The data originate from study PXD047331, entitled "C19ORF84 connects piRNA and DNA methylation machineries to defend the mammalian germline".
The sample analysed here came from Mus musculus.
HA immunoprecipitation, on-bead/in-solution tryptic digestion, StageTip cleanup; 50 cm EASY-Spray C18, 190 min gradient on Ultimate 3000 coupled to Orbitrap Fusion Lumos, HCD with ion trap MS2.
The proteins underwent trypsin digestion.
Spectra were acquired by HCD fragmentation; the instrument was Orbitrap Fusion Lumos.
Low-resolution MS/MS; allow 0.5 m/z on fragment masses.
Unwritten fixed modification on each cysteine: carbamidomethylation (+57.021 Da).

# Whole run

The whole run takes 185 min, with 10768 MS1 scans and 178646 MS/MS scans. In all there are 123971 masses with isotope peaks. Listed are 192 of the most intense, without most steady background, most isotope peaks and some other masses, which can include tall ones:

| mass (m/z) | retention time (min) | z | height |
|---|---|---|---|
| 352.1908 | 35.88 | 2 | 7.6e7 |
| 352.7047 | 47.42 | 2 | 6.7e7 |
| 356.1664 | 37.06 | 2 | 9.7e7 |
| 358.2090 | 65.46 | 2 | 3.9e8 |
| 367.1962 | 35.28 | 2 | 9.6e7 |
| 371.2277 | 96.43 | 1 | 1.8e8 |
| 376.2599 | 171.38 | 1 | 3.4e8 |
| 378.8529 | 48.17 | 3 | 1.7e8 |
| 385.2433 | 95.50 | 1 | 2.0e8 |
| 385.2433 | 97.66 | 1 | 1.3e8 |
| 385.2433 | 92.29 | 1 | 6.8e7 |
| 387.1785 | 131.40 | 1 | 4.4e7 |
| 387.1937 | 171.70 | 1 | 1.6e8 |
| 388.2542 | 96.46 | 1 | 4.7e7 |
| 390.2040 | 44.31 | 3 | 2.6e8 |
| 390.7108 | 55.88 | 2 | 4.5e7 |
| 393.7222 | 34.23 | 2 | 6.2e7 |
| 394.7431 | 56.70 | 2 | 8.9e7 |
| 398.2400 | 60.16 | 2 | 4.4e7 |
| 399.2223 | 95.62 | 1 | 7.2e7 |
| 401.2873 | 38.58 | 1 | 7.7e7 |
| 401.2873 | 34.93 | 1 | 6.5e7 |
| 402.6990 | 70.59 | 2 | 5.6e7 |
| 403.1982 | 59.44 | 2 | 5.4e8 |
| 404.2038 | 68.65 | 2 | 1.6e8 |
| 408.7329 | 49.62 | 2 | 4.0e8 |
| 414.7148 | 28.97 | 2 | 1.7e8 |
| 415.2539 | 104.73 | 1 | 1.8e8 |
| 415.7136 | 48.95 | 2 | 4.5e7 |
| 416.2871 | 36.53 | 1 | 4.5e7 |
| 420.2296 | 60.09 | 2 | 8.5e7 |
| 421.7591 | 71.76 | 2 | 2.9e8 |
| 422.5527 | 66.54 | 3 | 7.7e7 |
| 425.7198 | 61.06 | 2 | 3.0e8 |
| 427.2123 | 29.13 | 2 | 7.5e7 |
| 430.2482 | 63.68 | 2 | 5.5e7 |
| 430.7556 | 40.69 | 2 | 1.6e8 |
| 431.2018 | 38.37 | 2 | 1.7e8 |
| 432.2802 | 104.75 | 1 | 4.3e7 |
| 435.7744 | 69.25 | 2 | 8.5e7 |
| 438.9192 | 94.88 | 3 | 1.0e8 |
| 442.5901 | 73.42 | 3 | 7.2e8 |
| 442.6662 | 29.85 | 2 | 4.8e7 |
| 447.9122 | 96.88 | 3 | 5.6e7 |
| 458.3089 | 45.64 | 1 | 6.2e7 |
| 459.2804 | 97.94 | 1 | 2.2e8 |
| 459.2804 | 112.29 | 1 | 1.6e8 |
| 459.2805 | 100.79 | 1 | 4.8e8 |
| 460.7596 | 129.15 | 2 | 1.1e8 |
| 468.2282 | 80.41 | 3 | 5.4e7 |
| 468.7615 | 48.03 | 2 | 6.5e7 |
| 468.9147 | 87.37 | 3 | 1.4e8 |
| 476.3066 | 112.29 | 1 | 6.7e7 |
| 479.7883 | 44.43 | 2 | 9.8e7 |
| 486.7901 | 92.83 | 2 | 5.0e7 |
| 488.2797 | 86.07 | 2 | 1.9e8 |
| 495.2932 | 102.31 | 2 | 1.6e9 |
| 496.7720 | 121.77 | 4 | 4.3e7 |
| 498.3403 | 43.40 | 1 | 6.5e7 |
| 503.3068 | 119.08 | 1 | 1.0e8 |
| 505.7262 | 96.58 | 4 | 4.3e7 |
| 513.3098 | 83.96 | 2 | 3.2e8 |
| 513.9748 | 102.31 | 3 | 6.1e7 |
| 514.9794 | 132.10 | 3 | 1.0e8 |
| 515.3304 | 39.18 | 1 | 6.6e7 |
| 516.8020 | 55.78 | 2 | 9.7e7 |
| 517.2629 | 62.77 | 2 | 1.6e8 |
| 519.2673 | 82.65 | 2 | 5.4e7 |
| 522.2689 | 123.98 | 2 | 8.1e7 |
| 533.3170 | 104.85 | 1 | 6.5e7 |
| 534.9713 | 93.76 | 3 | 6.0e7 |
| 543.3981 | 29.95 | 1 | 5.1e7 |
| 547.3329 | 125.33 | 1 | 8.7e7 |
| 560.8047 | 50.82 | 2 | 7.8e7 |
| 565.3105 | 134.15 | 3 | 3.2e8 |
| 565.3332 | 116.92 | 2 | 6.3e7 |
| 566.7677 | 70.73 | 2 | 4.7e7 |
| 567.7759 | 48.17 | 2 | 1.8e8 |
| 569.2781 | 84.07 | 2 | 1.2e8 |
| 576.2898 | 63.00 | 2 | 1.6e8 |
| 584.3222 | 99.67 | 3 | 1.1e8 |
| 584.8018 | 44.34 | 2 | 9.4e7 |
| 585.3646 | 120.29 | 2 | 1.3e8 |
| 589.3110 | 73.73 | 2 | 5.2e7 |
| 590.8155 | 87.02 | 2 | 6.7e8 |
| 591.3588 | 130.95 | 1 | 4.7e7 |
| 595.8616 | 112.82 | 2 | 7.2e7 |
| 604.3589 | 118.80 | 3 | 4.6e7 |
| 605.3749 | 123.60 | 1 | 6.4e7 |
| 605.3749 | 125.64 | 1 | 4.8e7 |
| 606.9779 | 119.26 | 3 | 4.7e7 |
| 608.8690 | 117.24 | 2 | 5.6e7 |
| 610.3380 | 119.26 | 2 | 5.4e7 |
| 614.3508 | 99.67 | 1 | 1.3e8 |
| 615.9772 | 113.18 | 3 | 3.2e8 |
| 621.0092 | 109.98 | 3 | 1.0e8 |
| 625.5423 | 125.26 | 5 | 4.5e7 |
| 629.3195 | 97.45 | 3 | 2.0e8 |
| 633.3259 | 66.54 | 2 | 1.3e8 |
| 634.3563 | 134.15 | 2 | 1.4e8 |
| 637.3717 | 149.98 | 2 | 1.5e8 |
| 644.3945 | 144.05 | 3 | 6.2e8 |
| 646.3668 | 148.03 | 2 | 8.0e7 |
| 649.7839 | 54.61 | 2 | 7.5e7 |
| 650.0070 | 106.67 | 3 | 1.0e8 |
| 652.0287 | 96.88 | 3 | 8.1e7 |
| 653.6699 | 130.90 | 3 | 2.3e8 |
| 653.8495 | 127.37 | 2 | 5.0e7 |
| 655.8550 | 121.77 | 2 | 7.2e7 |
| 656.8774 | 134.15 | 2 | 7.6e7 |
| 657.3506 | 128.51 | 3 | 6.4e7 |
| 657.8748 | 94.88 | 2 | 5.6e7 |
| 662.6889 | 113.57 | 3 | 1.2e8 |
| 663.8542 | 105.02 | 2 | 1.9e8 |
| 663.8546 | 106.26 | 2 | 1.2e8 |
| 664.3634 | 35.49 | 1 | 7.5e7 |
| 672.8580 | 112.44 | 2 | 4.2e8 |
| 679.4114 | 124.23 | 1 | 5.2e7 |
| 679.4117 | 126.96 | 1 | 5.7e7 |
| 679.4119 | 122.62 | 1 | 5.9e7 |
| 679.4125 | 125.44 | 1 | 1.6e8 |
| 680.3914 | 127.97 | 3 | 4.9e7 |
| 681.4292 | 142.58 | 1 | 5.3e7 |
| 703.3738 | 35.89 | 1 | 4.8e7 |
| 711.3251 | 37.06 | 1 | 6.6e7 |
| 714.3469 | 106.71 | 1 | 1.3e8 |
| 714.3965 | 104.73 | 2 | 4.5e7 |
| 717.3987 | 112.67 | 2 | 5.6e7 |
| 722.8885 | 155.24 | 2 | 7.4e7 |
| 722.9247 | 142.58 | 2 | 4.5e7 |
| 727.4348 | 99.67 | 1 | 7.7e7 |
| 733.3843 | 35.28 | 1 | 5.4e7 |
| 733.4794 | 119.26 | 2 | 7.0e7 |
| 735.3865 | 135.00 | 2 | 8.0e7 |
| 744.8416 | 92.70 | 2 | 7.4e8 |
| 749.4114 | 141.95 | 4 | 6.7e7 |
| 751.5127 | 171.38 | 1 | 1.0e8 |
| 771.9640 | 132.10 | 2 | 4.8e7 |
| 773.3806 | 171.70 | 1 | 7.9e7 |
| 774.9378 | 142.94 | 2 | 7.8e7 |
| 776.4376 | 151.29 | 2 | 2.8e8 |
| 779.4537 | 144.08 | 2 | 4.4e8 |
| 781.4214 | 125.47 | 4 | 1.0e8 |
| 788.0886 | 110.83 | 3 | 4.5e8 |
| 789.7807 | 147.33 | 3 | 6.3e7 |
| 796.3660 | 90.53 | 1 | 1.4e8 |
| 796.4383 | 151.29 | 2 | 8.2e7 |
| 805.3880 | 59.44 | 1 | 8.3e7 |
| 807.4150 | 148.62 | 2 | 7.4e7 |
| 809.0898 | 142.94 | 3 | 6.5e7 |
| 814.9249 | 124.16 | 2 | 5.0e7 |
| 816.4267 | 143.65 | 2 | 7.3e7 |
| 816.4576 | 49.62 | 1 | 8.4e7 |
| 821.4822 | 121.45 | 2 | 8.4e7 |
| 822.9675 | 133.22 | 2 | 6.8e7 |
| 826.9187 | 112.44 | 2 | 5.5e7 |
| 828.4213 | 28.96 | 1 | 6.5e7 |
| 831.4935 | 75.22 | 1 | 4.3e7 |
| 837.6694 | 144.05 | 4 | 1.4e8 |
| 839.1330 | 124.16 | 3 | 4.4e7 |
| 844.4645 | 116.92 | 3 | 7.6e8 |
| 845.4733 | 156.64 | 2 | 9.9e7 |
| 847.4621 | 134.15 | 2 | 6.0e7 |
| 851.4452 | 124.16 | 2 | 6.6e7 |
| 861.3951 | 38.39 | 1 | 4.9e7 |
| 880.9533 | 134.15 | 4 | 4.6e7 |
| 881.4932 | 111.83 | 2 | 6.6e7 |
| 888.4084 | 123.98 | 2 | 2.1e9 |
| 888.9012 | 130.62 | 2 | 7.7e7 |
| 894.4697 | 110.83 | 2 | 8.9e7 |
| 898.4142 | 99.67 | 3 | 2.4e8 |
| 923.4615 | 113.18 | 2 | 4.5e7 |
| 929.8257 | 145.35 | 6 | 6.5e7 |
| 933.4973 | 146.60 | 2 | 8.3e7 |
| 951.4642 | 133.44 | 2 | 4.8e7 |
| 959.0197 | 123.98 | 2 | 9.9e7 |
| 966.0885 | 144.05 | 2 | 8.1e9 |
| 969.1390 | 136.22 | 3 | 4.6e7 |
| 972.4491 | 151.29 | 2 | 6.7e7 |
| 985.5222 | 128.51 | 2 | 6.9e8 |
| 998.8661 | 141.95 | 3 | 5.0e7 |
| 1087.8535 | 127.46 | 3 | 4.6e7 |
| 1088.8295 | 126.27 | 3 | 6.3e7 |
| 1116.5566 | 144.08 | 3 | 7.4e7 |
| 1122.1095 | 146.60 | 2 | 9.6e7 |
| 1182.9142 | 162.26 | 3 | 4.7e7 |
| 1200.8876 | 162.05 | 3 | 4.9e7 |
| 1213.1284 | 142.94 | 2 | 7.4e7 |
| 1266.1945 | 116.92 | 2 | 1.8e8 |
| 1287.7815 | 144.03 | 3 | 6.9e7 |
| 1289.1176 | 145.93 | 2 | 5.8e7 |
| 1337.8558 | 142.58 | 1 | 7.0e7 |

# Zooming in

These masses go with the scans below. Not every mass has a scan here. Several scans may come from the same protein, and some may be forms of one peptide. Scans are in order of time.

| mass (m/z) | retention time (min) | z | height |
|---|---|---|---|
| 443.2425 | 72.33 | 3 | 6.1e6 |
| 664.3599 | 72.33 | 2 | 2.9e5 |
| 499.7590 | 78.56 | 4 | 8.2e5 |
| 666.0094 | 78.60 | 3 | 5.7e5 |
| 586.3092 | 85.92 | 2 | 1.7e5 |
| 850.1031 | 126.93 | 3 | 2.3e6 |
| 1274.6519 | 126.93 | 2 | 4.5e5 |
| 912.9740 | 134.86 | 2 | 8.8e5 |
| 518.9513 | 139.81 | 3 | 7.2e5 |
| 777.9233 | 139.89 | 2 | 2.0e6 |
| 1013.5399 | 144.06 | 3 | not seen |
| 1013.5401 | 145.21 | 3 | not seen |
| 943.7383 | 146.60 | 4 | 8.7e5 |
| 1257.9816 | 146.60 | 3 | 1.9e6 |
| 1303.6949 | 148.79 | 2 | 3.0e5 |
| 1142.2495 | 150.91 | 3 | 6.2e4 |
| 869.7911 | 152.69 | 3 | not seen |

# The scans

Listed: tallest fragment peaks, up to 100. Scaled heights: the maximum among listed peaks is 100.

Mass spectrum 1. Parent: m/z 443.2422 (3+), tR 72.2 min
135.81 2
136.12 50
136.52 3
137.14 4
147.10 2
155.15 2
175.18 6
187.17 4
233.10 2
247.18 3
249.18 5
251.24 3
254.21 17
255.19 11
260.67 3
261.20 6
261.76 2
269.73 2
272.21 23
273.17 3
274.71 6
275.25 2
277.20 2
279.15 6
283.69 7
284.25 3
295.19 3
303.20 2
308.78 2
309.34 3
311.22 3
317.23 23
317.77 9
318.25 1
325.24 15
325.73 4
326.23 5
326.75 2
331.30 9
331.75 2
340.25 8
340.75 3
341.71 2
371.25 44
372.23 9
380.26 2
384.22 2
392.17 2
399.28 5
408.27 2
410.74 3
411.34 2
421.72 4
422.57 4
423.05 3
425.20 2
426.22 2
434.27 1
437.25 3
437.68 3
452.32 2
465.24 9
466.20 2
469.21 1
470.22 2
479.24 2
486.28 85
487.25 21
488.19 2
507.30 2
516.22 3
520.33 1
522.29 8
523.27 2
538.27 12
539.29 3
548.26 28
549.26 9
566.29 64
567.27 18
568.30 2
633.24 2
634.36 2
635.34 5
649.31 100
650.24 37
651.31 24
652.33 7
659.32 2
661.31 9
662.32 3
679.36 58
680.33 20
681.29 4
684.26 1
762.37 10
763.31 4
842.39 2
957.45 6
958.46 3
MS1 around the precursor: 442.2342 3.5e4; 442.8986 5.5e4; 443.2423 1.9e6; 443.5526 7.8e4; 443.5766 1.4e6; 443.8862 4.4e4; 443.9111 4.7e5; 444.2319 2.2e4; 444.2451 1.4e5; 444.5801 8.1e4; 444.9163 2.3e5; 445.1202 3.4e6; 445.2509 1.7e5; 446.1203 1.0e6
Suggested sequence: RPGPGTLYDVPR, almost certain, 99%
Source protein: Breast cancer anti-estrogen resistance protein 1 (Bcar1, Q61140)
Peak labels: 175.18 (y1 +R), 272.21 (y2 +P), 371.25 (y3 +V), 486.28 (y4 +D), 649.31 (y5 +Y), 325.24 (y5(2+)), 762.37 (y6 +L), 254.21 (b2 +RP), 311.22 (b3 +G), 465.24 (b5 +PG), 566.29 (b6 +T), 283.69 (b6(2+)), 679.36 (b7 +L), 340.25 (b7(2+)), 421.72 (b8(2+) +Y), 957.45 (b9 +D), 479.24 (b9(2+)), 548.26 (b6-18), 661.31 (b7-18), 331.30 (b7-18(2+)), 538.27 (y10(2+) or a6), 136.12 (imm Y), 372.23 (y3+i), 466.20 (b5+i), 487.25 (y4+i), 549.26 (b6-18+i), 567.27 (b6+i), 650.24 (y5+i), 680.33 (b7+i), 763.31 (y6+i), 958.46 (b9+i)

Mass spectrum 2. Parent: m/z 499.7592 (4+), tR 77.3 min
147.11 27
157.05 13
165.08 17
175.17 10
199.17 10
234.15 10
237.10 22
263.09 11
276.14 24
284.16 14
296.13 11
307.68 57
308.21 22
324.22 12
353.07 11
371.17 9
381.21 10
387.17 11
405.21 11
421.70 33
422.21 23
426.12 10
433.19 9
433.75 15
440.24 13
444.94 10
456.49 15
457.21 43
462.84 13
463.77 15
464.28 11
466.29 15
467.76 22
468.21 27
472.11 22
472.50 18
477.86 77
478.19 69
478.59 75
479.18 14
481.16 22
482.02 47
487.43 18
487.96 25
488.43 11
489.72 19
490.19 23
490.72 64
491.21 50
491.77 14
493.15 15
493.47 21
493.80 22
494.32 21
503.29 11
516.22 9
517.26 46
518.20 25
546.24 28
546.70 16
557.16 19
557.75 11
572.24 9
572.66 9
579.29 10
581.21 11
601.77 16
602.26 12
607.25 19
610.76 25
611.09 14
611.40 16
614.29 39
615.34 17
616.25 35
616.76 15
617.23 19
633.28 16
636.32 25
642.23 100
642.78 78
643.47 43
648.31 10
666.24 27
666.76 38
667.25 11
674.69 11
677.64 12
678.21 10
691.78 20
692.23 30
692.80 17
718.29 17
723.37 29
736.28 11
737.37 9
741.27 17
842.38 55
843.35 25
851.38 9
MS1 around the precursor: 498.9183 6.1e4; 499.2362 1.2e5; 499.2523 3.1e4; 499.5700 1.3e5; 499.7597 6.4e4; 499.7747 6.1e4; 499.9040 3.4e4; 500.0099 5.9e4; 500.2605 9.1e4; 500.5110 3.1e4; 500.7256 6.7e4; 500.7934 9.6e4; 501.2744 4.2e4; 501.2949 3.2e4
Suggested sequence: GLLSSSHHSVYDVPPSVSK, almost certain, 99%
Source protein: Breast cancer anti-estrogen resistance protein 1 (Bcar1, Q61140)
Peak labels: 147.11 (y1 +K), 234.15 (y2 +S), 517.26 (y5 +PSV), 614.29 (y6 +P), 307.68 (y6(2+)), 284.16 (b3 +GLL), 371.17 (b4 +S), 503.29 (b10(2+)), 642.23 (b12(2+) +YD), 691.78 (b13(2+) +V), 615.34 (y6+i)

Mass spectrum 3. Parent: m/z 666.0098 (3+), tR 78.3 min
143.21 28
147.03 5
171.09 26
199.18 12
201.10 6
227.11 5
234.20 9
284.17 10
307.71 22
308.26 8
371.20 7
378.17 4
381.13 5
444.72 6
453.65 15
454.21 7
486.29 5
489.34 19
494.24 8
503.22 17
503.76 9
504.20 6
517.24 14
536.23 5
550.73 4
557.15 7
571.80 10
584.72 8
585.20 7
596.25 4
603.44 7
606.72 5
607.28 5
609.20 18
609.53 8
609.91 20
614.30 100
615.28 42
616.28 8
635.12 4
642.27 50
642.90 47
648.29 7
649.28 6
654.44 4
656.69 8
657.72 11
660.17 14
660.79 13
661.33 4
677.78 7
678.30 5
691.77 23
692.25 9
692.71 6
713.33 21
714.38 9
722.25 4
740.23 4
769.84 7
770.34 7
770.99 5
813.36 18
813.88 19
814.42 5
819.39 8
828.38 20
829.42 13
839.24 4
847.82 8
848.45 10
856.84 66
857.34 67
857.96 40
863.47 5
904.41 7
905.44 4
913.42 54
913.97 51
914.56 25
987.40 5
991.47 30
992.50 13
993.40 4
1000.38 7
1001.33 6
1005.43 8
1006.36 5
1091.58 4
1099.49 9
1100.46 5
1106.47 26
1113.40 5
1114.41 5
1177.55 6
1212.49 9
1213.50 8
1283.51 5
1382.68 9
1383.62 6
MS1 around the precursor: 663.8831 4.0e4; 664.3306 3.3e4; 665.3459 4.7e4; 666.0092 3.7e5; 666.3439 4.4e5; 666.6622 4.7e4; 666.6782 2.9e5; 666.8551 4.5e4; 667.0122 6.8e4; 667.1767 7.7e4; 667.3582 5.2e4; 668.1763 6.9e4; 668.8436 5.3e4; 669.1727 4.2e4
Same neutral mass as scan 2, at another charge. Shared peaks include that scan's b10(2+), b12(2+), b13(2+), y1, y2, y5, y6 and y6(2+).
Suggested sequence: GLLSSSHHSVYDVPPSVSK, almost certain, 99%
Source protein: Breast cancer anti-estrogen resistance protein 1 (Bcar1, Q61140)
Peak labels: 147.03 (y1 +K), 234.20 (y2 +S), 517.24 (y5 +PSV), 614.30 (y6 +P), 307.71 (y6(2+)), 713.33 (y7 +V), 828.38 (y8 +D), 991.47 (y9 +Y), 1177.55 (y11 +SV), 657.72 (y12(2+) +H), 769.84 (y14(2+) +SH), 813.88 (y15(2+) +S), 857.34 (y16(2+) +S), 571.80 (y16(3+)), 913.42 (y17(2+) +L), 171.09 (b2 +GL), 284.17 (b3 +L), 371.20 (b4 +S), 819.39 (b8), 453.65 (b9(2+) +S), 1005.43 (b10 +V), 503.22 (b10(2+)), 584.72 (b11(2+) +Y), 1283.51 (b12 +D), 642.27 (b12(2+)), 1382.68 (b13 +V), 691.77 (b13(2+)), 740.23 (b14(2+) +P), 596.25 (y6-18), 847.82 (y16-18(2+)), 444.72 (b9-18(2+)), 494.24 (b10-18(2+) or b14(3+)), 660.17 (precursor-18(3+)), 615.28 (y6+i), 714.38 (y7+i), 829.42 (y8+i), 992.50 (y9+i), 1006.36 (b10+i), 1383.62 (b13+i)

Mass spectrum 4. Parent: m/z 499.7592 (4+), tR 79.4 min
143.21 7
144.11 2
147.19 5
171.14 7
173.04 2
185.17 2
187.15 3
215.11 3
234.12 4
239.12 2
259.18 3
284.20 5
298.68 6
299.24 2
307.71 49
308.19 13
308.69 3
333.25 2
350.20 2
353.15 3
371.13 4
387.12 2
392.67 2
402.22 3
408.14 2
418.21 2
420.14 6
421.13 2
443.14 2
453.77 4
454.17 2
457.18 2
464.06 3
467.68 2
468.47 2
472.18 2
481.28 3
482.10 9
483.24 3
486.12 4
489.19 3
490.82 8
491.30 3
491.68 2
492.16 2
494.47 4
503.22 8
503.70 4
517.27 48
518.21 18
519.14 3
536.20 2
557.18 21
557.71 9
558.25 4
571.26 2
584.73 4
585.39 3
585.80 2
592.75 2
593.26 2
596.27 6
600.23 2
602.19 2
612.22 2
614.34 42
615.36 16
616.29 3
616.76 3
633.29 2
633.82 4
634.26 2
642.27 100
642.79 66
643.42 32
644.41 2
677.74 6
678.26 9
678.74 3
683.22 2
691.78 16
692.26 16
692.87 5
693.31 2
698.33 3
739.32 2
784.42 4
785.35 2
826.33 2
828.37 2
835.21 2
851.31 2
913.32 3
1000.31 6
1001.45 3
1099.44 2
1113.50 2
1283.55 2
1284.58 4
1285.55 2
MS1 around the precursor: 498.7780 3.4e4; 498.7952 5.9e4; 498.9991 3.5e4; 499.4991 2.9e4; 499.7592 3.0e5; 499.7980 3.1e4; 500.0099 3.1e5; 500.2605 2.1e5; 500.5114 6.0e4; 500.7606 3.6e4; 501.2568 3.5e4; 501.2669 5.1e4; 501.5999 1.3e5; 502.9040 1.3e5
The same precursor as scan 2, but 2 min later. Recurring here: that scan's b10(2+), b12(2+), b13(2+), y1, y2, y5, y6 and y6(2+).
Suggested sequence: GLLSSSHHSVYDVPPSVSK, almost certain, 99%
Source protein: Breast cancer anti-estrogen resistance protein 1 (Bcar1, Q61140)
Peak labels: 147.19 (y1 +K), 234.12 (y2 +S), 333.25 (y3 +V), 420.14 (y4 +S), 517.27 (y5 +P), 614.34 (y6 +P), 307.71 (y6(2+)), 171.14 (b2 +GL), 284.20 (b3 +L), 371.13 (b4 +S), 453.77 (b9(2+)), 503.22 (b10(2+) +V), 1283.55 (b12 +YD), 642.27 (b12(2+)), 692.26 (b13(2+) +V), 402.22 (y4-18), 421.13 (y4+i), 518.21 (y5+i), 615.36 (y6+i)

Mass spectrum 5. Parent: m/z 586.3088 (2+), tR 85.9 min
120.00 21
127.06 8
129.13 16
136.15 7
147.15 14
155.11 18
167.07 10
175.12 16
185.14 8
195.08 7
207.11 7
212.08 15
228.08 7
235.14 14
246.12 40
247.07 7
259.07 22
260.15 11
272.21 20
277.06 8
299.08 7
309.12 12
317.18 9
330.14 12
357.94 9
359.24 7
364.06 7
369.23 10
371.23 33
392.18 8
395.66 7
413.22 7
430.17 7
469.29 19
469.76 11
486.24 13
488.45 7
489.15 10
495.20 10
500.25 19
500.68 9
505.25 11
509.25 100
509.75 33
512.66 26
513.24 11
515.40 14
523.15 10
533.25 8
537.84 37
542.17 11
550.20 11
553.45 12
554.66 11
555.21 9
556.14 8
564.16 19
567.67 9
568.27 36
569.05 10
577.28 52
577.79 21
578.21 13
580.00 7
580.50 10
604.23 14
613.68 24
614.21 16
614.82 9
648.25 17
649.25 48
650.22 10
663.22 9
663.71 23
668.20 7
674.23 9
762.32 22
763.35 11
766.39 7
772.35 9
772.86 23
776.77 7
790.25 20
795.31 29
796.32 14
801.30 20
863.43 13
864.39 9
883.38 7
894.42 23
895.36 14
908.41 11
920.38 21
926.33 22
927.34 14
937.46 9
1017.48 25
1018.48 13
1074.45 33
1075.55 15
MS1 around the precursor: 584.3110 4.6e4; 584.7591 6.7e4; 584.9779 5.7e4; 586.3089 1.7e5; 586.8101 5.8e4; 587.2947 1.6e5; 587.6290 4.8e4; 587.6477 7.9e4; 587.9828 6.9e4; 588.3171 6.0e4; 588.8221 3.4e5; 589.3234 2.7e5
Compared with scan 1, the neutral mass is about 156.10 Da lighter. Recurring here: scan 1's y1, y2, y3, y4, y5 and y6. Moved by the same mass: scan 1's b3 to 155.11 (b2 here), b5 to 309.12 (b4 here), b7 to 523.15 (b6 here), b9 to 801.30 (b8 here).
Suggested sequence: PGPGTLYDVPR, almost certain, 99%
Source protein: Breast cancer anti-estrogen resistance protein 1 (Bcar1, Q61140)
Peak labels: 175.12 (y1 +R), 272.21 (y2 +P), 371.23 (y3 +V), 486.24 (y4 +D), 649.25 (y5 +Y), 762.32 (y6 +L), 863.43 (y7 +T), 920.38 (y8 +G), 1017.48 (y9 +P), 509.25 (y9(2+)), 1074.45 (y10 +G), 537.84 (y10(2+)), 155.11 (b2 +PG), 309.12 (b4 +PG), 523.15 (b6 +TL), 801.30 (b8 +YD), 505.25 (b6-18), 668.20 (b7-18), 883.38 (b9-17), 127.06 (a2), 577.28 (precursor-18(2+)), 136.15 (imm Y), 650.22 (y5+i), 763.35 (y6+i), 864.39 (y7+i), 1018.48 (y9+i), 1075.55 (y10+i)

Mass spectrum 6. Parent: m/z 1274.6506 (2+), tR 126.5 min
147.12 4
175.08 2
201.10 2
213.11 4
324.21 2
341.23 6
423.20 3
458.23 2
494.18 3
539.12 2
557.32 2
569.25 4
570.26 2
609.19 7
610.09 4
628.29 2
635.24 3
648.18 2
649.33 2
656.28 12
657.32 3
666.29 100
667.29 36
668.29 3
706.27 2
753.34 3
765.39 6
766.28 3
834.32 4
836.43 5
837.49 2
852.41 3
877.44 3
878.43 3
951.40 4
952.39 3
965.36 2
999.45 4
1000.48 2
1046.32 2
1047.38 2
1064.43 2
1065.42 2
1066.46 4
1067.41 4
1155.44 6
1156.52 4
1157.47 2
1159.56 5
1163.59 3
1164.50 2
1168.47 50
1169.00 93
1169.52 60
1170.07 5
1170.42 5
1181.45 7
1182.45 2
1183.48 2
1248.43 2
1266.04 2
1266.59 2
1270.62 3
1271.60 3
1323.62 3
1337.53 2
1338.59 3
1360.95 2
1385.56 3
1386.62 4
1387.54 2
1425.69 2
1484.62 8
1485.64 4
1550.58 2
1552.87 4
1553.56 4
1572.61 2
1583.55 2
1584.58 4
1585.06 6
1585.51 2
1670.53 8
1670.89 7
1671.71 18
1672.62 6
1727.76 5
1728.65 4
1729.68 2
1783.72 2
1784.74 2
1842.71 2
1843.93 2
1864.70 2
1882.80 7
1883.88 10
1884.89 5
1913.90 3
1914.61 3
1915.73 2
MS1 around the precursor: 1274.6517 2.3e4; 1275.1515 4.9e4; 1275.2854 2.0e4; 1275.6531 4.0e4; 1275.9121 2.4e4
Suggested sequence: VLPPEVADGSVVDDGVYAVPPPAER, almost certain, 99%
Source protein: Breast cancer anti-estrogen resistance protein 1 (Bcar1, Q61140)
Peak labels: 175.08 (y1 +R), 569.25 (y5), 666.29 (y6 +P), 765.39 (y7 +V), 836.43 (y8 +A), 999.45 (y9 +Y), 1155.44 (y11 +GV), 1270.62 (y12 +D), 1385.56 (y13 +D), 1484.62 (y14 +V), 1670.89 (y16 +SV), 1727.76 (y17 +G), 1842.71 (y18 +D), 1913.90 (y19 +A), 1169.00 (y23(2+)), 213.11 (b2 +VL), 635.24 (b6), 706.27 (b7 +A), 878.43 (b9 +DG), 965.36 (b10 +S), 1064.43 (b11 +V), 1163.59 (b12 +V), 1783.72 (b18), 1882.80 (b19 +V), 1046.32 (b11-18), 570.26 (y5+i), 667.29 (y6+i), 766.28 (y7+i), 837.49 (y8+i), 1000.48 (y9+i), 1156.52 (y11+i), 1164.50 (b12+i), 1271.60 (y12+i), 1485.64 (y14+i), 1728.65 (y17+i), 1784.74 (b18+i)

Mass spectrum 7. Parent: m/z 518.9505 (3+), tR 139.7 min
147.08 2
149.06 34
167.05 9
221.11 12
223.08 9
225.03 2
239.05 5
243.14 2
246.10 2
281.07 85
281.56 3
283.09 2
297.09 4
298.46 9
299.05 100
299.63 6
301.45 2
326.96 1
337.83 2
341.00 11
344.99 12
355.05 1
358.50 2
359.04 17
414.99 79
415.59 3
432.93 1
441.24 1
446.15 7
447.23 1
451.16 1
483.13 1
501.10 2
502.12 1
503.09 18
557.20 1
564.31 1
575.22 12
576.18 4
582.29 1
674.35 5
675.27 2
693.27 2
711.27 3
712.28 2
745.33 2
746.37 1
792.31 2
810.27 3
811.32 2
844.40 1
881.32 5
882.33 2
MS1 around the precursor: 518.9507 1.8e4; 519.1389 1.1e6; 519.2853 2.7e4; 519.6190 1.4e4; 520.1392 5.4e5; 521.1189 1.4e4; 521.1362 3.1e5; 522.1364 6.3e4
Suggested sequence: EPLELEVAVESLAR, highly likely, 90%
Source protein: Breast cancer anti-estrogen resistance protein 1 (Bcar1, Q61140)
Peak labels: 246.10 (y2 +AR), 359.04 (y3 +L), 446.15 (y4 +S), 575.22 (y5 +E), 674.35 (y6 +V), 745.33 (y7 +A), 844.40 (y8 +V), 711.27 (b6), 810.27 (b7 +V), 881.32 (b8 +A), 693.27 (b6-18), 447.23 (y4+i), 576.18 (y5+i), 675.27 (y6+i), 712.28 (b6+i), 746.37 (y7+i), 811.32 (b7+i), 882.33 (b8+i)

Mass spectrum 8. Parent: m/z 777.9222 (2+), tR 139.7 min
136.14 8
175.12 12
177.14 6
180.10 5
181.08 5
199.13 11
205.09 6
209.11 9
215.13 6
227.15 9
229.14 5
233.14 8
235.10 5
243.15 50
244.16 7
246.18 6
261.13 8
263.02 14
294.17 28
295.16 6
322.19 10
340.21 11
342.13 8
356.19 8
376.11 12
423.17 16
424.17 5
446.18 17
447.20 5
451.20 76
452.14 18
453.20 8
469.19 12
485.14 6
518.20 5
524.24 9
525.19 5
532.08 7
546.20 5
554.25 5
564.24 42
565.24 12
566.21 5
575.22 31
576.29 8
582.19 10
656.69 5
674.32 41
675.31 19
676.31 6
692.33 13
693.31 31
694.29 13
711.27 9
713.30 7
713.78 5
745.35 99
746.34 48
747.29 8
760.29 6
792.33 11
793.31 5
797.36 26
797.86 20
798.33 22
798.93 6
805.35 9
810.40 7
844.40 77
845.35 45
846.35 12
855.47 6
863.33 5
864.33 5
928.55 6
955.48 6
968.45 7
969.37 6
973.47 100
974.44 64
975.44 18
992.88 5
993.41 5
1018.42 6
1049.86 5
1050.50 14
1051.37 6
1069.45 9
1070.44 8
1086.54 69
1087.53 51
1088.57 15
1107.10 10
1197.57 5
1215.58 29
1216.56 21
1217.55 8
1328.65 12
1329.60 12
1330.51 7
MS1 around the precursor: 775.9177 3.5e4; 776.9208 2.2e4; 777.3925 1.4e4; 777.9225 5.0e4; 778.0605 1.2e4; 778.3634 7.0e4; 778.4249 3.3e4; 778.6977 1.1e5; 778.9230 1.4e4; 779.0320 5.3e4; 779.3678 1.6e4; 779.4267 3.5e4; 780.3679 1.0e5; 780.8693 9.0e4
The same neutral mass as scan 7, at another charge and at about the same time. The peaks in common include scan 7's b6, b7, y2, y4, y5, y6, y7 and y8.
Suggested sequence: EPLELEVAVESLAR, almost certain, 99%
Source protein: Breast cancer anti-estrogen resistance protein 1 (Bcar1, Q61140)
Peak labels: 175.12 (y1 +R), 246.18 (y2 +A), 446.18 (y4 +SL), 575.22 (y5 +E), 674.32 (y6 +V), 745.35 (y7 +A), 844.40 (y8 +V), 423.17 (y8(2+)), 973.47 (y9 +E), 1086.54 (y10 +L), 1215.58 (y11 +E), 1328.65 (y12 +L), 713.30 (y13(2+) +P), 227.15 (b2 +EP), 340.21 (b3 +L), 469.19 (b4 +E), 582.19 (b5 +L), 711.27 (b6 +E), 810.40 (b7 +V), 229.14 (y2-17), 342.13 (y3-17), 955.48 (y9-18), 1197.57 (y11-18), 209.11 (b2-18), 322.19 (b3-18), 451.20 (b4-18), 564.24 (b5-18), 693.31 (b6-18), 792.33 (b7-18), 863.33 (b8-18), 199.13 (a2), 554.25 (a5), 447.20 (y4+i), 452.14 (b4-18+i), 565.24 (b5-18+i), 576.29 (y5+i), 675.31 (y6+i), 694.29 (b6-18+i), 746.34 (y7+i), 793.31 (b7-18+i), 845.35 (y8+i), 974.44 (y9+i), 1087.53 (y10+i), 1216.56 (y11+i), 1329.60 (y12+i)

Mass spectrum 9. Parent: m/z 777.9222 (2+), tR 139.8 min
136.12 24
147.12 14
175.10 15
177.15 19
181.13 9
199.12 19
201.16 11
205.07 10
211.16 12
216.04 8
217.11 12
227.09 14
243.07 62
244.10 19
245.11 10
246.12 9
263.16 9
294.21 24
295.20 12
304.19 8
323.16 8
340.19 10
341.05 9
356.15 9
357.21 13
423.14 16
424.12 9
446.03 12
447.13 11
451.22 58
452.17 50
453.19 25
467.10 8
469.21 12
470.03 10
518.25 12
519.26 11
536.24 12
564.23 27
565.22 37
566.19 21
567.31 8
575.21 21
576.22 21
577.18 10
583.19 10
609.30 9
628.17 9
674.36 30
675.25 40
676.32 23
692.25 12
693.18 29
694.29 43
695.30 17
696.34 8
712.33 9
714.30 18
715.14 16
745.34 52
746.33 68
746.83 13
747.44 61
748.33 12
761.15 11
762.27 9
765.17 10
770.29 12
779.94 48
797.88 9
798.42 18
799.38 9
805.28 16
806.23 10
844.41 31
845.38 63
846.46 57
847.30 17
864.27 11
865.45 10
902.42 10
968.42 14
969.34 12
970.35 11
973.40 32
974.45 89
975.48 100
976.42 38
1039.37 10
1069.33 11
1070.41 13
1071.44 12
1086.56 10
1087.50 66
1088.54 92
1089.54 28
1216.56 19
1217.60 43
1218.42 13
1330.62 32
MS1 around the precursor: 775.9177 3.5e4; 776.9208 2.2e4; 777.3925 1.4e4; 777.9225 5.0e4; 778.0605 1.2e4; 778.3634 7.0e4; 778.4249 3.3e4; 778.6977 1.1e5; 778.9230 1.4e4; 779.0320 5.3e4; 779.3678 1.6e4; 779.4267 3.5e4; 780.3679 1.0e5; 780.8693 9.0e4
Same precursor as scan 8 and at about the same time. Recurring here: scan 8's y1, y4, y5, y6, y7, y8, y9 and y10.
Suggested sequence: EPLELEVAVESLAR, highly likely, 90%
Source protein: Breast cancer anti-estrogen resistance protein 1 (Bcar1, Q61140)
Peak labels: 175.10 (y1 +R), 446.03 (y4 +SLA), 575.21 (y5 +E), 674.36 (y6 +V), 745.34 (y7 +A), 844.41 (y8 +V), 973.40 (y9 +E), 1086.56 (y10 +L), 227.09 (b2 +EP), 340.19 (b3 +L), 469.21 (b4 +E), 451.22 (b4-18), 564.23 (b5-18), 693.18 (b6-18), 199.12 (a2)

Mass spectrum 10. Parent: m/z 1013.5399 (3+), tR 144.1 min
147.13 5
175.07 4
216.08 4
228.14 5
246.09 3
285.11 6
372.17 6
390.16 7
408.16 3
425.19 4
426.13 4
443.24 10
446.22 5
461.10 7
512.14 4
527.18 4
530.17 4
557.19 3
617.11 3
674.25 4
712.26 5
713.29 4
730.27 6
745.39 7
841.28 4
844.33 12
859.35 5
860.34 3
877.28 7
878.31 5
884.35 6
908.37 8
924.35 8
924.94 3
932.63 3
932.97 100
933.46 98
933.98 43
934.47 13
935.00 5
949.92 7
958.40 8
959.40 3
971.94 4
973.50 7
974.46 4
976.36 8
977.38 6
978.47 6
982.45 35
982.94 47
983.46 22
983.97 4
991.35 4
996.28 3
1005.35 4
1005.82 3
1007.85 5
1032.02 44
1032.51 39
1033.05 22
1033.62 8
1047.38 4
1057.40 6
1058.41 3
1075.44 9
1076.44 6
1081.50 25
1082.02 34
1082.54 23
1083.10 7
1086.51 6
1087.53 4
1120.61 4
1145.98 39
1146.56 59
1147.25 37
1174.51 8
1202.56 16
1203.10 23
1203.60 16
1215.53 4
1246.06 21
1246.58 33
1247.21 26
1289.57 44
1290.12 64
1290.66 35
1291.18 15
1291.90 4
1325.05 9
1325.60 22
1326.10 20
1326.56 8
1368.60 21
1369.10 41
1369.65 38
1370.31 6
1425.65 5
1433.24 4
Compared with scan 8, this peptide measures about 1483.77 Da heavier. Recurring here: scan 8's y2, y4, y6, y7, y8, y9, y10 and y11.
Suggested sequence: SSQSASSLEVVVPGREPLELEVAVESLAR, almost certain, 99%
Source protein: Breast cancer anti-estrogen resistance protein 1 (Bcar1, Q61140)
Peak labels: 246.09 (y2 +AR), 446.22 (y4 +SL), 674.25 (y6 +VE), 745.39 (y7 +A), 844.33 (y8 +V), 973.50 (y9 +E), 1086.51 (y10 +L), 1215.53 (y11 +E), 1425.65 (y13 +PL), 932.97 (y17(2+)), 982.94 (y18(2+) +V), 1032.02 (y19(2+) +V), 1082.02 (y20(2+) +V), 1146.56 (y21(2+) +E), 1203.10 (y22(2+) +L), 1246.58 (y23(2+) +S), 1290.12 (y24(2+) +S), 1325.60 (y25(2+) +A), 1369.10 (y26(2+) +S), 390.16 (b4), 461.10 (b5 +A), 877.28 (b9), 976.36 (b10 +V), 1075.44 (b11 +V), 1174.51 (b12 +V), 228.14 (y2-18), 285.11 (b3-18), 372.17 (b4-18), 443.24 (b5-18), 530.17 (b6-18), 730.27 (b8-18), 859.35 (b9-18), 958.40 (b10-18), 147.13 (a2), 878.31 (b9+i), 974.46 (y9+i), 977.38 (b10+i), 1076.44 (b11+i), 1087.53 (y10+i)

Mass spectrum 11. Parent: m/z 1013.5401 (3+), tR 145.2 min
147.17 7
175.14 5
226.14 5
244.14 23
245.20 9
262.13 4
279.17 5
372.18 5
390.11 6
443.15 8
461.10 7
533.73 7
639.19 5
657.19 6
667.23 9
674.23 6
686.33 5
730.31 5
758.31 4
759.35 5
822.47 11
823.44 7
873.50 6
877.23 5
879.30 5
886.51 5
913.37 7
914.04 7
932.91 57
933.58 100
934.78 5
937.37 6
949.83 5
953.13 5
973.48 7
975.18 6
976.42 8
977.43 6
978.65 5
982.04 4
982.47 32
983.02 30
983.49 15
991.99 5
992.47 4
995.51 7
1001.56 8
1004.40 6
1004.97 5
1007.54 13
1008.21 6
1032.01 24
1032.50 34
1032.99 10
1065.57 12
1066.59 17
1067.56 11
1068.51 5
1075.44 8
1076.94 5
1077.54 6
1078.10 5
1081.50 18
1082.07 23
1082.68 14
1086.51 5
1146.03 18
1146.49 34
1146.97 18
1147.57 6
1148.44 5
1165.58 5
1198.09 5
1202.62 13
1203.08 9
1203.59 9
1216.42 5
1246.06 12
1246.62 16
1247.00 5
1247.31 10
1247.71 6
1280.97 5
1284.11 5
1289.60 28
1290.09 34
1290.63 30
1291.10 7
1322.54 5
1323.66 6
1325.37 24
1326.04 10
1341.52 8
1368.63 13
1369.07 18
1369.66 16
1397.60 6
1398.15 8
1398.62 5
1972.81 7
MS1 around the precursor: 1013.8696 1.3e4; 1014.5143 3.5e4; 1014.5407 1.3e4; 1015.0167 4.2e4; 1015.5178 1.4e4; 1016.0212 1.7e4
Same precursor as scan 10. The peaks in common include that scan's y19(2+), y20(2+), y21(2+), y22(2+), y23(2+), y24(2+), y25(2+) and y26(2+).
Suggested sequence: SSQSASSLEVVVPGREPLELEVAVESLAR, almost certain, 99%
Source protein: Breast cancer anti-estrogen resistance protein 1 (Bcar1, Q61140)
Peak labels: 674.23 (y6), 973.48 (y9 +EVA), 1086.51 (y10 +L), 932.91 (y17(2+)), 982.47 (y18(2+) +V), 1032.50 (y19(2+) +V), 1082.07 (y20(2+) +V), 1146.49 (y21(2+) +E), 1202.62 (y22(2+) +L), 1246.62 (y23(2+) +S), 1290.09 (y24(2+) +S), 1325.37 (y25(2+) +A), 1369.07 (y26(2+) +S), 390.11 (b4), 461.10 (b5 +A), 877.23 (b9), 976.42 (b10 +V), 1075.44 (b11 +V), 372.18 (b4-18), 443.15 (b5-18), 730.31 (b8-18), 147.17 (a2), 1007.54 (precursor-18(3+))

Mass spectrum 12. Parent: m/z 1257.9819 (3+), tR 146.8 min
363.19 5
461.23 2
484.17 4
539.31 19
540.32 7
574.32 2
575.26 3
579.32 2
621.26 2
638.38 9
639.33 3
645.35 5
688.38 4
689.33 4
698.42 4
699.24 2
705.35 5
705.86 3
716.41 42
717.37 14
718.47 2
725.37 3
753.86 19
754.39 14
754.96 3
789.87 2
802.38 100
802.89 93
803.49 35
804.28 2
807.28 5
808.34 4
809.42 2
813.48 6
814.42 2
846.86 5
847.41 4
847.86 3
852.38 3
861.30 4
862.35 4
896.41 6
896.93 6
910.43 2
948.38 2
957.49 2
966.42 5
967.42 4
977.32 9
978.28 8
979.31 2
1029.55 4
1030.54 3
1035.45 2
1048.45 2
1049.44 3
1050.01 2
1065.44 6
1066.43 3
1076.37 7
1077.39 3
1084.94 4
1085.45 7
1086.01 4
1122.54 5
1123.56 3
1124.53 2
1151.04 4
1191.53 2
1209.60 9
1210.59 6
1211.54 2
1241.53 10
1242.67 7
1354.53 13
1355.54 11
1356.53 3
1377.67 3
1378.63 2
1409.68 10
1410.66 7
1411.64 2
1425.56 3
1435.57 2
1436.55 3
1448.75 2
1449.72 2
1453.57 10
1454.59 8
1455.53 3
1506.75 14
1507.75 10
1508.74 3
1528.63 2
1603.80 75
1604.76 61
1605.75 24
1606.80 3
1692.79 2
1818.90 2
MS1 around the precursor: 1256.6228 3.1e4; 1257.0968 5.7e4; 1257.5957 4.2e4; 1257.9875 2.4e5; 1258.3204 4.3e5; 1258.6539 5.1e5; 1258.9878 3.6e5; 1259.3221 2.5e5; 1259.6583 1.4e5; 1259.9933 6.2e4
Suggested sequence: HPLILAAPPPDSPAAEDVYDVPPPAPDLYDVPPGLR, almost certain, 99%
Source protein: Breast cancer anti-estrogen resistance protein 1 (Bcar1, Q61140)
Peak labels: 539.31 (y5), 638.38 (y6 +V), 1029.55 (y9 +LYD), 1241.53 (y11 +PD), 1409.68 (y13 +PA), 705.35 (y13(2+)), 1506.75 (y14 +P), 753.86 (y14(2+)), 1603.80 (y15 +P), 802.38 (y15(2+)), 461.23 (b4), 574.32 (b5 +L), 645.35 (b6 +A), 716.41 (b7 +A), 813.48 (b8 +P), 910.43 (b9 +P), 1122.54 (b11 +PD), 1209.60 (b12 +S), 1377.67 (b14 +PA), 689.33 (b14(2+)), 1448.75 (b15 +A), 1692.79 (b17 +ED), 846.86 (b17(2+)), 896.41 (b18(2+) +V), 1035.45 (b20(2+) +YD), 1084.94 (b21(2+) +V), 698.42 (b7-18), 688.38 (a7), 540.32 (y5+i), 639.33 (y6+i), 699.24 (b7-18+i), 717.37 (b7+i), 814.42 (b8+i), 1030.54 (y9+i), 1123.56 (b11+i), 1210.59 (b12+i), 1242.67 (y11+i), 1378.63 (b14+i), 1410.66 (y13+i), 1449.72 (b15+i), 1507.75 (y14+i), 1604.76 (y15+i)

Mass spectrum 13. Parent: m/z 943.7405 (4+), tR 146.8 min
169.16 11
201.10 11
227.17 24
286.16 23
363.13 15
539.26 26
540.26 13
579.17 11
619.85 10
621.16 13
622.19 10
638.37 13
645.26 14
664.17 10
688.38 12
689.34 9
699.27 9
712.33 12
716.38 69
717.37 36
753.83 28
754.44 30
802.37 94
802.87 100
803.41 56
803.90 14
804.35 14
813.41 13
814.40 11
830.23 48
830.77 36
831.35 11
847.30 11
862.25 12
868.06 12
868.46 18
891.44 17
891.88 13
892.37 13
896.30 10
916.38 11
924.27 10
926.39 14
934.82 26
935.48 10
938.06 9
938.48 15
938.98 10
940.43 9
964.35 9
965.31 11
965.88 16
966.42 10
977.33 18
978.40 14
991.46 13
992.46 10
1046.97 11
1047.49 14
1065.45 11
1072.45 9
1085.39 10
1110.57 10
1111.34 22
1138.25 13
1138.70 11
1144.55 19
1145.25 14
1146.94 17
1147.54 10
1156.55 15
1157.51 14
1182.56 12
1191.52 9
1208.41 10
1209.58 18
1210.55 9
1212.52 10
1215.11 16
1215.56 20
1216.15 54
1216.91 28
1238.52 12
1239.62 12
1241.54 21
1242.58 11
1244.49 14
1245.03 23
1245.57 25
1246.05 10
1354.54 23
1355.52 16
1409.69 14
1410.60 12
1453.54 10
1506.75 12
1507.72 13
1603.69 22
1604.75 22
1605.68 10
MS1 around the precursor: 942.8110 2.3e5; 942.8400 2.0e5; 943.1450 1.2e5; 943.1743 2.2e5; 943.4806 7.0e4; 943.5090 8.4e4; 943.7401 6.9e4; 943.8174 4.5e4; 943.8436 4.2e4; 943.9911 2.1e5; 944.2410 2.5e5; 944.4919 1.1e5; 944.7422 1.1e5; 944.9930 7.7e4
Same neutral mass as scan 12, at another charge and at about the same time. The peaks in common include that scan's y5, y6, y11, y13, y14, y14(2+), y15 and y15(2+).
Suggested sequence: HPLILAAPPPDSPAAEDVYDVPPPAPDLYDVPPGLR, highly likely, 90%
Source protein: Breast cancer anti-estrogen resistance protein 1 (Bcar1, Q61140)
Peak labels: 539.26 (y5), 638.37 (y6 +V), 916.38 (y8 +YD), 1144.55 (y10 +DL), 1241.54 (y11 +P), 1409.69 (y13 +PA), 1506.75 (y14 +P), 753.83 (y14(2+)), 1603.69 (y15 +P), 802.87 (y15(2+)), 991.46 (y18(2+) +YDV), 645.26 (b6), 716.38 (b7 +A), 813.41 (b8 +P), 1209.58 (b12), 1182.56 (b23(2+)), 688.38 (a7), 717.37 (b7+i), 1210.55 (b12+i), 1242.58 (y11+i), 1410.60 (y13+i), 1507.72 (y14+i), 1604.75 (y15+i)

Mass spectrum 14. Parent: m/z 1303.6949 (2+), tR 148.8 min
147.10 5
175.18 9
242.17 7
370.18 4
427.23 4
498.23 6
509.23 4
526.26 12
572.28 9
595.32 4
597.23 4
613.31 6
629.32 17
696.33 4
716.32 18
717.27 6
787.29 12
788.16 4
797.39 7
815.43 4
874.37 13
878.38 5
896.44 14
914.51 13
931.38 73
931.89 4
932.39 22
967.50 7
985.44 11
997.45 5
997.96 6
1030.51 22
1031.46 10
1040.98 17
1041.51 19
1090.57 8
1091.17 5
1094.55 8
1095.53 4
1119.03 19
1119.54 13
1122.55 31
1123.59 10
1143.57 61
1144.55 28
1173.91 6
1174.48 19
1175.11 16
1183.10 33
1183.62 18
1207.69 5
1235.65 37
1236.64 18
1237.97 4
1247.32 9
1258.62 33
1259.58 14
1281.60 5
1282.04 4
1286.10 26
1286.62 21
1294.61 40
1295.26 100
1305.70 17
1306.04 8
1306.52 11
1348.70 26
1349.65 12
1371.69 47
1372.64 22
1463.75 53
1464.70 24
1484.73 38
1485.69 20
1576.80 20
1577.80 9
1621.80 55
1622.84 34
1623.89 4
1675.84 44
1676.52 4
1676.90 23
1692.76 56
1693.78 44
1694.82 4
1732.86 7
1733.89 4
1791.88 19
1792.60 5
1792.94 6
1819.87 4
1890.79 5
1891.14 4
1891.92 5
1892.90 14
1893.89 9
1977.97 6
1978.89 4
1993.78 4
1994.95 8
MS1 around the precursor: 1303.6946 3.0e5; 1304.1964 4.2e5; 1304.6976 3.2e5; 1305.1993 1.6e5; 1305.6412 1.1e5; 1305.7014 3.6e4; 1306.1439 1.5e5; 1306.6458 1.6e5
Suggested sequence: LQQGVSTTVAHLLDLVGSASGPGGWR, almost certain, 99%
Source protein: Breast cancer anti-estrogen resistance protein 1 (Bcar1, Q61140)
Peak labels: 175.18 (y1 +R), 572.28 (y5), 629.32 (y6 +G), 716.32 (y7 +S), 787.29 (y8 +A), 874.37 (y9 +S), 931.38 (y10 +G), 1030.51 (y11 +V), 1143.57 (y12 +L), 1258.62 (y13 +D), 1371.69 (y14 +L), 1484.73 (y15 +L), 1621.80 (y16 +H), 1692.76 (y17 +A), 1791.88 (y18 +V), 1892.90 (y19 +T), 997.45 (y20(2+) +T), 1041.51 (y21(2+) +S), 1090.57 (y22(2+) +V), 1119.03 (y23(2+) +G), 1183.10 (y24(2+) +Q), 1247.32 (y25(2+) +Q), 242.17 (b2 +LQ), 370.18 (b3 +Q), 427.23 (b4 +G), 526.26 (b5 +V), 613.31 (b6 +S), 815.43 (b8 +TT), 914.51 (b9 +V), 985.44 (b10 +A), 1122.55 (b11 +H), 1235.65 (b12 +L), 1348.70 (b13 +L), 1463.75 (b14 +D), 1576.80 (b15 +L), 1675.84 (b16 +V), 1732.86 (b17 +G), 1819.87 (b18 +S), 1891.14 (b19 +A), 1977.97 (b20 +S), 509.23 (b5-17), 595.32 (b6-18), 696.33 (b7-18), 797.39 (b8-18), 896.44 (b9-18), 967.50 (b10-18), 498.23 (a5), 1094.55 (a11), 1207.69 (a12), 1294.61 (precursor-18(2+)), 717.27 (y7+i), 788.16 (y8+i), 1031.46 (y11+i), 1123.59 (b11+i), 1144.55 (y12+i), 1236.64 (b12+i), 1259.58 (y13+i), 1349.65 (b13+i), 1372.64 (y14+i), 1464.70 (b14+i), 1485.69 (y15+i), 1577.80 (b15+i), 1622.84 (y16+i), 1693.78 (y17+i), 1733.89 (b17+i), 1893.89 (y19+i), 1978.89 (b20+i)

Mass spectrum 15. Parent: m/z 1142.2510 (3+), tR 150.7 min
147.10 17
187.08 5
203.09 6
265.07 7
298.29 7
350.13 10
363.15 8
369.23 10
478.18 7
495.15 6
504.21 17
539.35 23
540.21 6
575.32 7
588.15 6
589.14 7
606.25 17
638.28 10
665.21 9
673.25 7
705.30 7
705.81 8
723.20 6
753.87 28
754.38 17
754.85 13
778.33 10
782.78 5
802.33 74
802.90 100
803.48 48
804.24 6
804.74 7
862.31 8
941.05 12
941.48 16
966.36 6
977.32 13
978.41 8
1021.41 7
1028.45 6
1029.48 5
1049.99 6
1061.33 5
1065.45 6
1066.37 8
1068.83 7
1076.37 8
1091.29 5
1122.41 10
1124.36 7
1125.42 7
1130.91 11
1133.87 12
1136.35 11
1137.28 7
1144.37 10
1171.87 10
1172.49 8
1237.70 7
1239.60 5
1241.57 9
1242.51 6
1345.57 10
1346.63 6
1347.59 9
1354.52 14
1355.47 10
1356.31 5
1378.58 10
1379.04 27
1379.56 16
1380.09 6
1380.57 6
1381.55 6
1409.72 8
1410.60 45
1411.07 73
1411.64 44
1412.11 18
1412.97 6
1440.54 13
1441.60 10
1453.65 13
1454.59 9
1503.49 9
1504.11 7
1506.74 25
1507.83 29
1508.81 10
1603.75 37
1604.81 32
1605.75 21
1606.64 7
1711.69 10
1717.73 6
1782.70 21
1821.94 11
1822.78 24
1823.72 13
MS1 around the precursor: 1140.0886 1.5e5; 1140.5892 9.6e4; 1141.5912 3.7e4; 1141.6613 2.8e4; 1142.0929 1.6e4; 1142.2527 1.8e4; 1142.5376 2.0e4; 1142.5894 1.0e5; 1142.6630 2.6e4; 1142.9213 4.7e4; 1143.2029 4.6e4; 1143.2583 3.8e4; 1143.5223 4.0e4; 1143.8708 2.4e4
Compared with scan 12, this peptide measures about 347.19 Da lighter. The peaks in common include that scan's y5, y6, y11, y13, y14, y14(2+) and y15. Moved by the same mass: that scan's b6 to 298.29 (b3 here), b7 to 369.23 (b4 here), b17 to 1345.57 (b14 here).
Suggested sequence: ILAAPPPDSPAAEDVYDVPPPAPDLYDVPPGLR, highly likely, 90%
Source protein: Breast cancer anti-estrogen resistance protein 1 (Bcar1, Q61140)
Peak labels: 539.35 (y5), 638.28 (y6 +V), 1144.37 (y10), 1241.57 (y11 +P), 1409.72 (y13 +PA), 1506.74 (y14 +P), 753.87 (y14(2+)), 1603.75 (y15 +P), 802.90 (y15(2+)), 298.29 (b3 +ILA), 369.23 (b4 +A), 1345.57 (b14), 1821.94 (b18), 941.48 (b10-18), 862.31 (b9 or b17(2+)), 1136.35 (precursor-18(3+)), 540.21 (y5+i), 1242.51 (y11+i), 1346.63 (b14+i), 1507.83 (y14+i), 1604.81 (y15+i)

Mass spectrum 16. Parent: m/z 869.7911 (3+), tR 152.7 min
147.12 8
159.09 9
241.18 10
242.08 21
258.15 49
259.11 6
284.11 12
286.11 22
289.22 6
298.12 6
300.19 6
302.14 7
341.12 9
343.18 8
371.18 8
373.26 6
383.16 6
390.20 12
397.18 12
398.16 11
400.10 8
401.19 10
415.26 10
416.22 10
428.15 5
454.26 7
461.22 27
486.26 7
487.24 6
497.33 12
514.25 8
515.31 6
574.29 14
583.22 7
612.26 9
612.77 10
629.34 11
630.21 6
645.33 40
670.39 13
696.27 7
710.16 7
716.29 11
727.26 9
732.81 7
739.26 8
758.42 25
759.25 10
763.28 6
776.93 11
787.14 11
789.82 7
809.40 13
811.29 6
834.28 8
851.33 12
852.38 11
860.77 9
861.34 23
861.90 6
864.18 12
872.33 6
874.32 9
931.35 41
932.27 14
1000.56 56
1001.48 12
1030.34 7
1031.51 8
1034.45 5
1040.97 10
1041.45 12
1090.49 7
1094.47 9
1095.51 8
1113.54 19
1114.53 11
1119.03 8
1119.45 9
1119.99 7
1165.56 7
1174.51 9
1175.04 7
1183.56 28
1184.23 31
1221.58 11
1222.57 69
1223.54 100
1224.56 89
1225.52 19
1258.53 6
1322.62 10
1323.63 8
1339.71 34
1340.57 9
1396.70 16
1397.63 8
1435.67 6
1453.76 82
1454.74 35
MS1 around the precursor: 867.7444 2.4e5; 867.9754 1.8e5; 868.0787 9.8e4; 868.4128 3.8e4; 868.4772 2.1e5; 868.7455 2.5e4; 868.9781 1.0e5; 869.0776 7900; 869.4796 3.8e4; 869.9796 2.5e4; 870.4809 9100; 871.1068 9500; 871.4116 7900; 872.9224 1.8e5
Against scan 14, the neutral mass is about 0.98 Da heavier. The peaks in common include scan 14's y9, y10, y11, y13, y21(2+), y22(2+), y23(2+) and y24(2+).
Suggested sequence: LQQ(+0.98)GVSTTVAHLLDLVGSASGPGGWR, highly likely, 85%
Source protein: Breast cancer anti-estrogen resistance protein 1 (Bcar1, Q61140)
Peak labels: 629.34 (y6), 716.29 (y7 +S), 787.14 (y8 +A), 874.32 (y9 +S), 931.35 (y10 +G), 1030.34 (y11 +V), 1258.53 (y13 +DL), 811.29 (y16(2+) +HLL), 1041.45 (y21(2+)), 1090.49 (y22(2+) +V), 1119.45 (y23(2+) +G), 1183.56 (y24(2+) +Q(+0.98)), 242.08 (b2 +LQ), 371.18 (b3 +Q(+0.98)), 428.15 (b4 +G), 732.81 (b14(2+)), 401.19 (y3-17), 612.26 (y6-17), 343.18 (a3 or y2-18), 864.18 (precursor-18(3+)), 159.09 (imm W), 630.21 (y6+i), 932.27 (y10+i)

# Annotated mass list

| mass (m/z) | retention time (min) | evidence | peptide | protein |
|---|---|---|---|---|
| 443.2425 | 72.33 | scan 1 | RPGPGTLYDVPR | Bcar1 |
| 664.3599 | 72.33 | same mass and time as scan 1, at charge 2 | RPGPGTLYDVPR | Bcar1 |
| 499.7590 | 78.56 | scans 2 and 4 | GLLSSSHHSVYDVPPSVSK | Bcar1 |
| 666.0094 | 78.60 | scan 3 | GLLSSSHHSVYDVPPSVSK | Bcar1 |
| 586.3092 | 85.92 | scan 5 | PGPGTLYDVPR | Bcar1 |
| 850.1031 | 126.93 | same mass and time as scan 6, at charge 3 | VLPPEVADGSVVDDGVYAVPPPAER | Bcar1 |
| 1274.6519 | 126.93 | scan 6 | VLPPEVADGSVVDDGVYAVPPPAER | Bcar1 |
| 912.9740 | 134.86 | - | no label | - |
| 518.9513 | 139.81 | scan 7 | EPLELEVAVESLAR | Bcar1 |
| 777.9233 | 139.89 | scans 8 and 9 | EPLELEVAVESLAR | Bcar1 |
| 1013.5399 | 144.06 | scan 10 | SSQSASSLEVVVPGREPLELEVAVESLAR | Bcar1 |
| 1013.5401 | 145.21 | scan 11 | SSQSASSLEVVVPGREPLELEVAVESLAR | Bcar1 |
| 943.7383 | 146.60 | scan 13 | HPLILAAPPPDSPAAEDVYDVPPPAPDLYDVPPGLR | Bcar1 |
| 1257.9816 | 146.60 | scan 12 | HPLILAAPPPDSPAAEDVYDVPPPAPDLYDVPPGLR | Bcar1 |
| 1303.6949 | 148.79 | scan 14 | LQQGVSTTVAHLLDLVGSASGPGGWR | Bcar1 |
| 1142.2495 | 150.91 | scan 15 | ILAAPPPDSPAAEDVYDVPPPAPDLYDVPPGLR | Bcar1 |
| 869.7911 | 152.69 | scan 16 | LQQ(+0.98)GVSTTVAHLLDLVGSASGPGGWR | Bcar1 |

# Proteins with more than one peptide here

- Scans 1, 2, 3, 4, 5, 6, 7, 8, 9, 10, 11, 12, 13, 14, 15 and 16: 9 peptides of Breast cancer anti-estrogen resistance protein 1 (Bcar1, Q61140). These scans cover residues 300-318, 348-395, 398-422 and 441-495 of its 874 residues.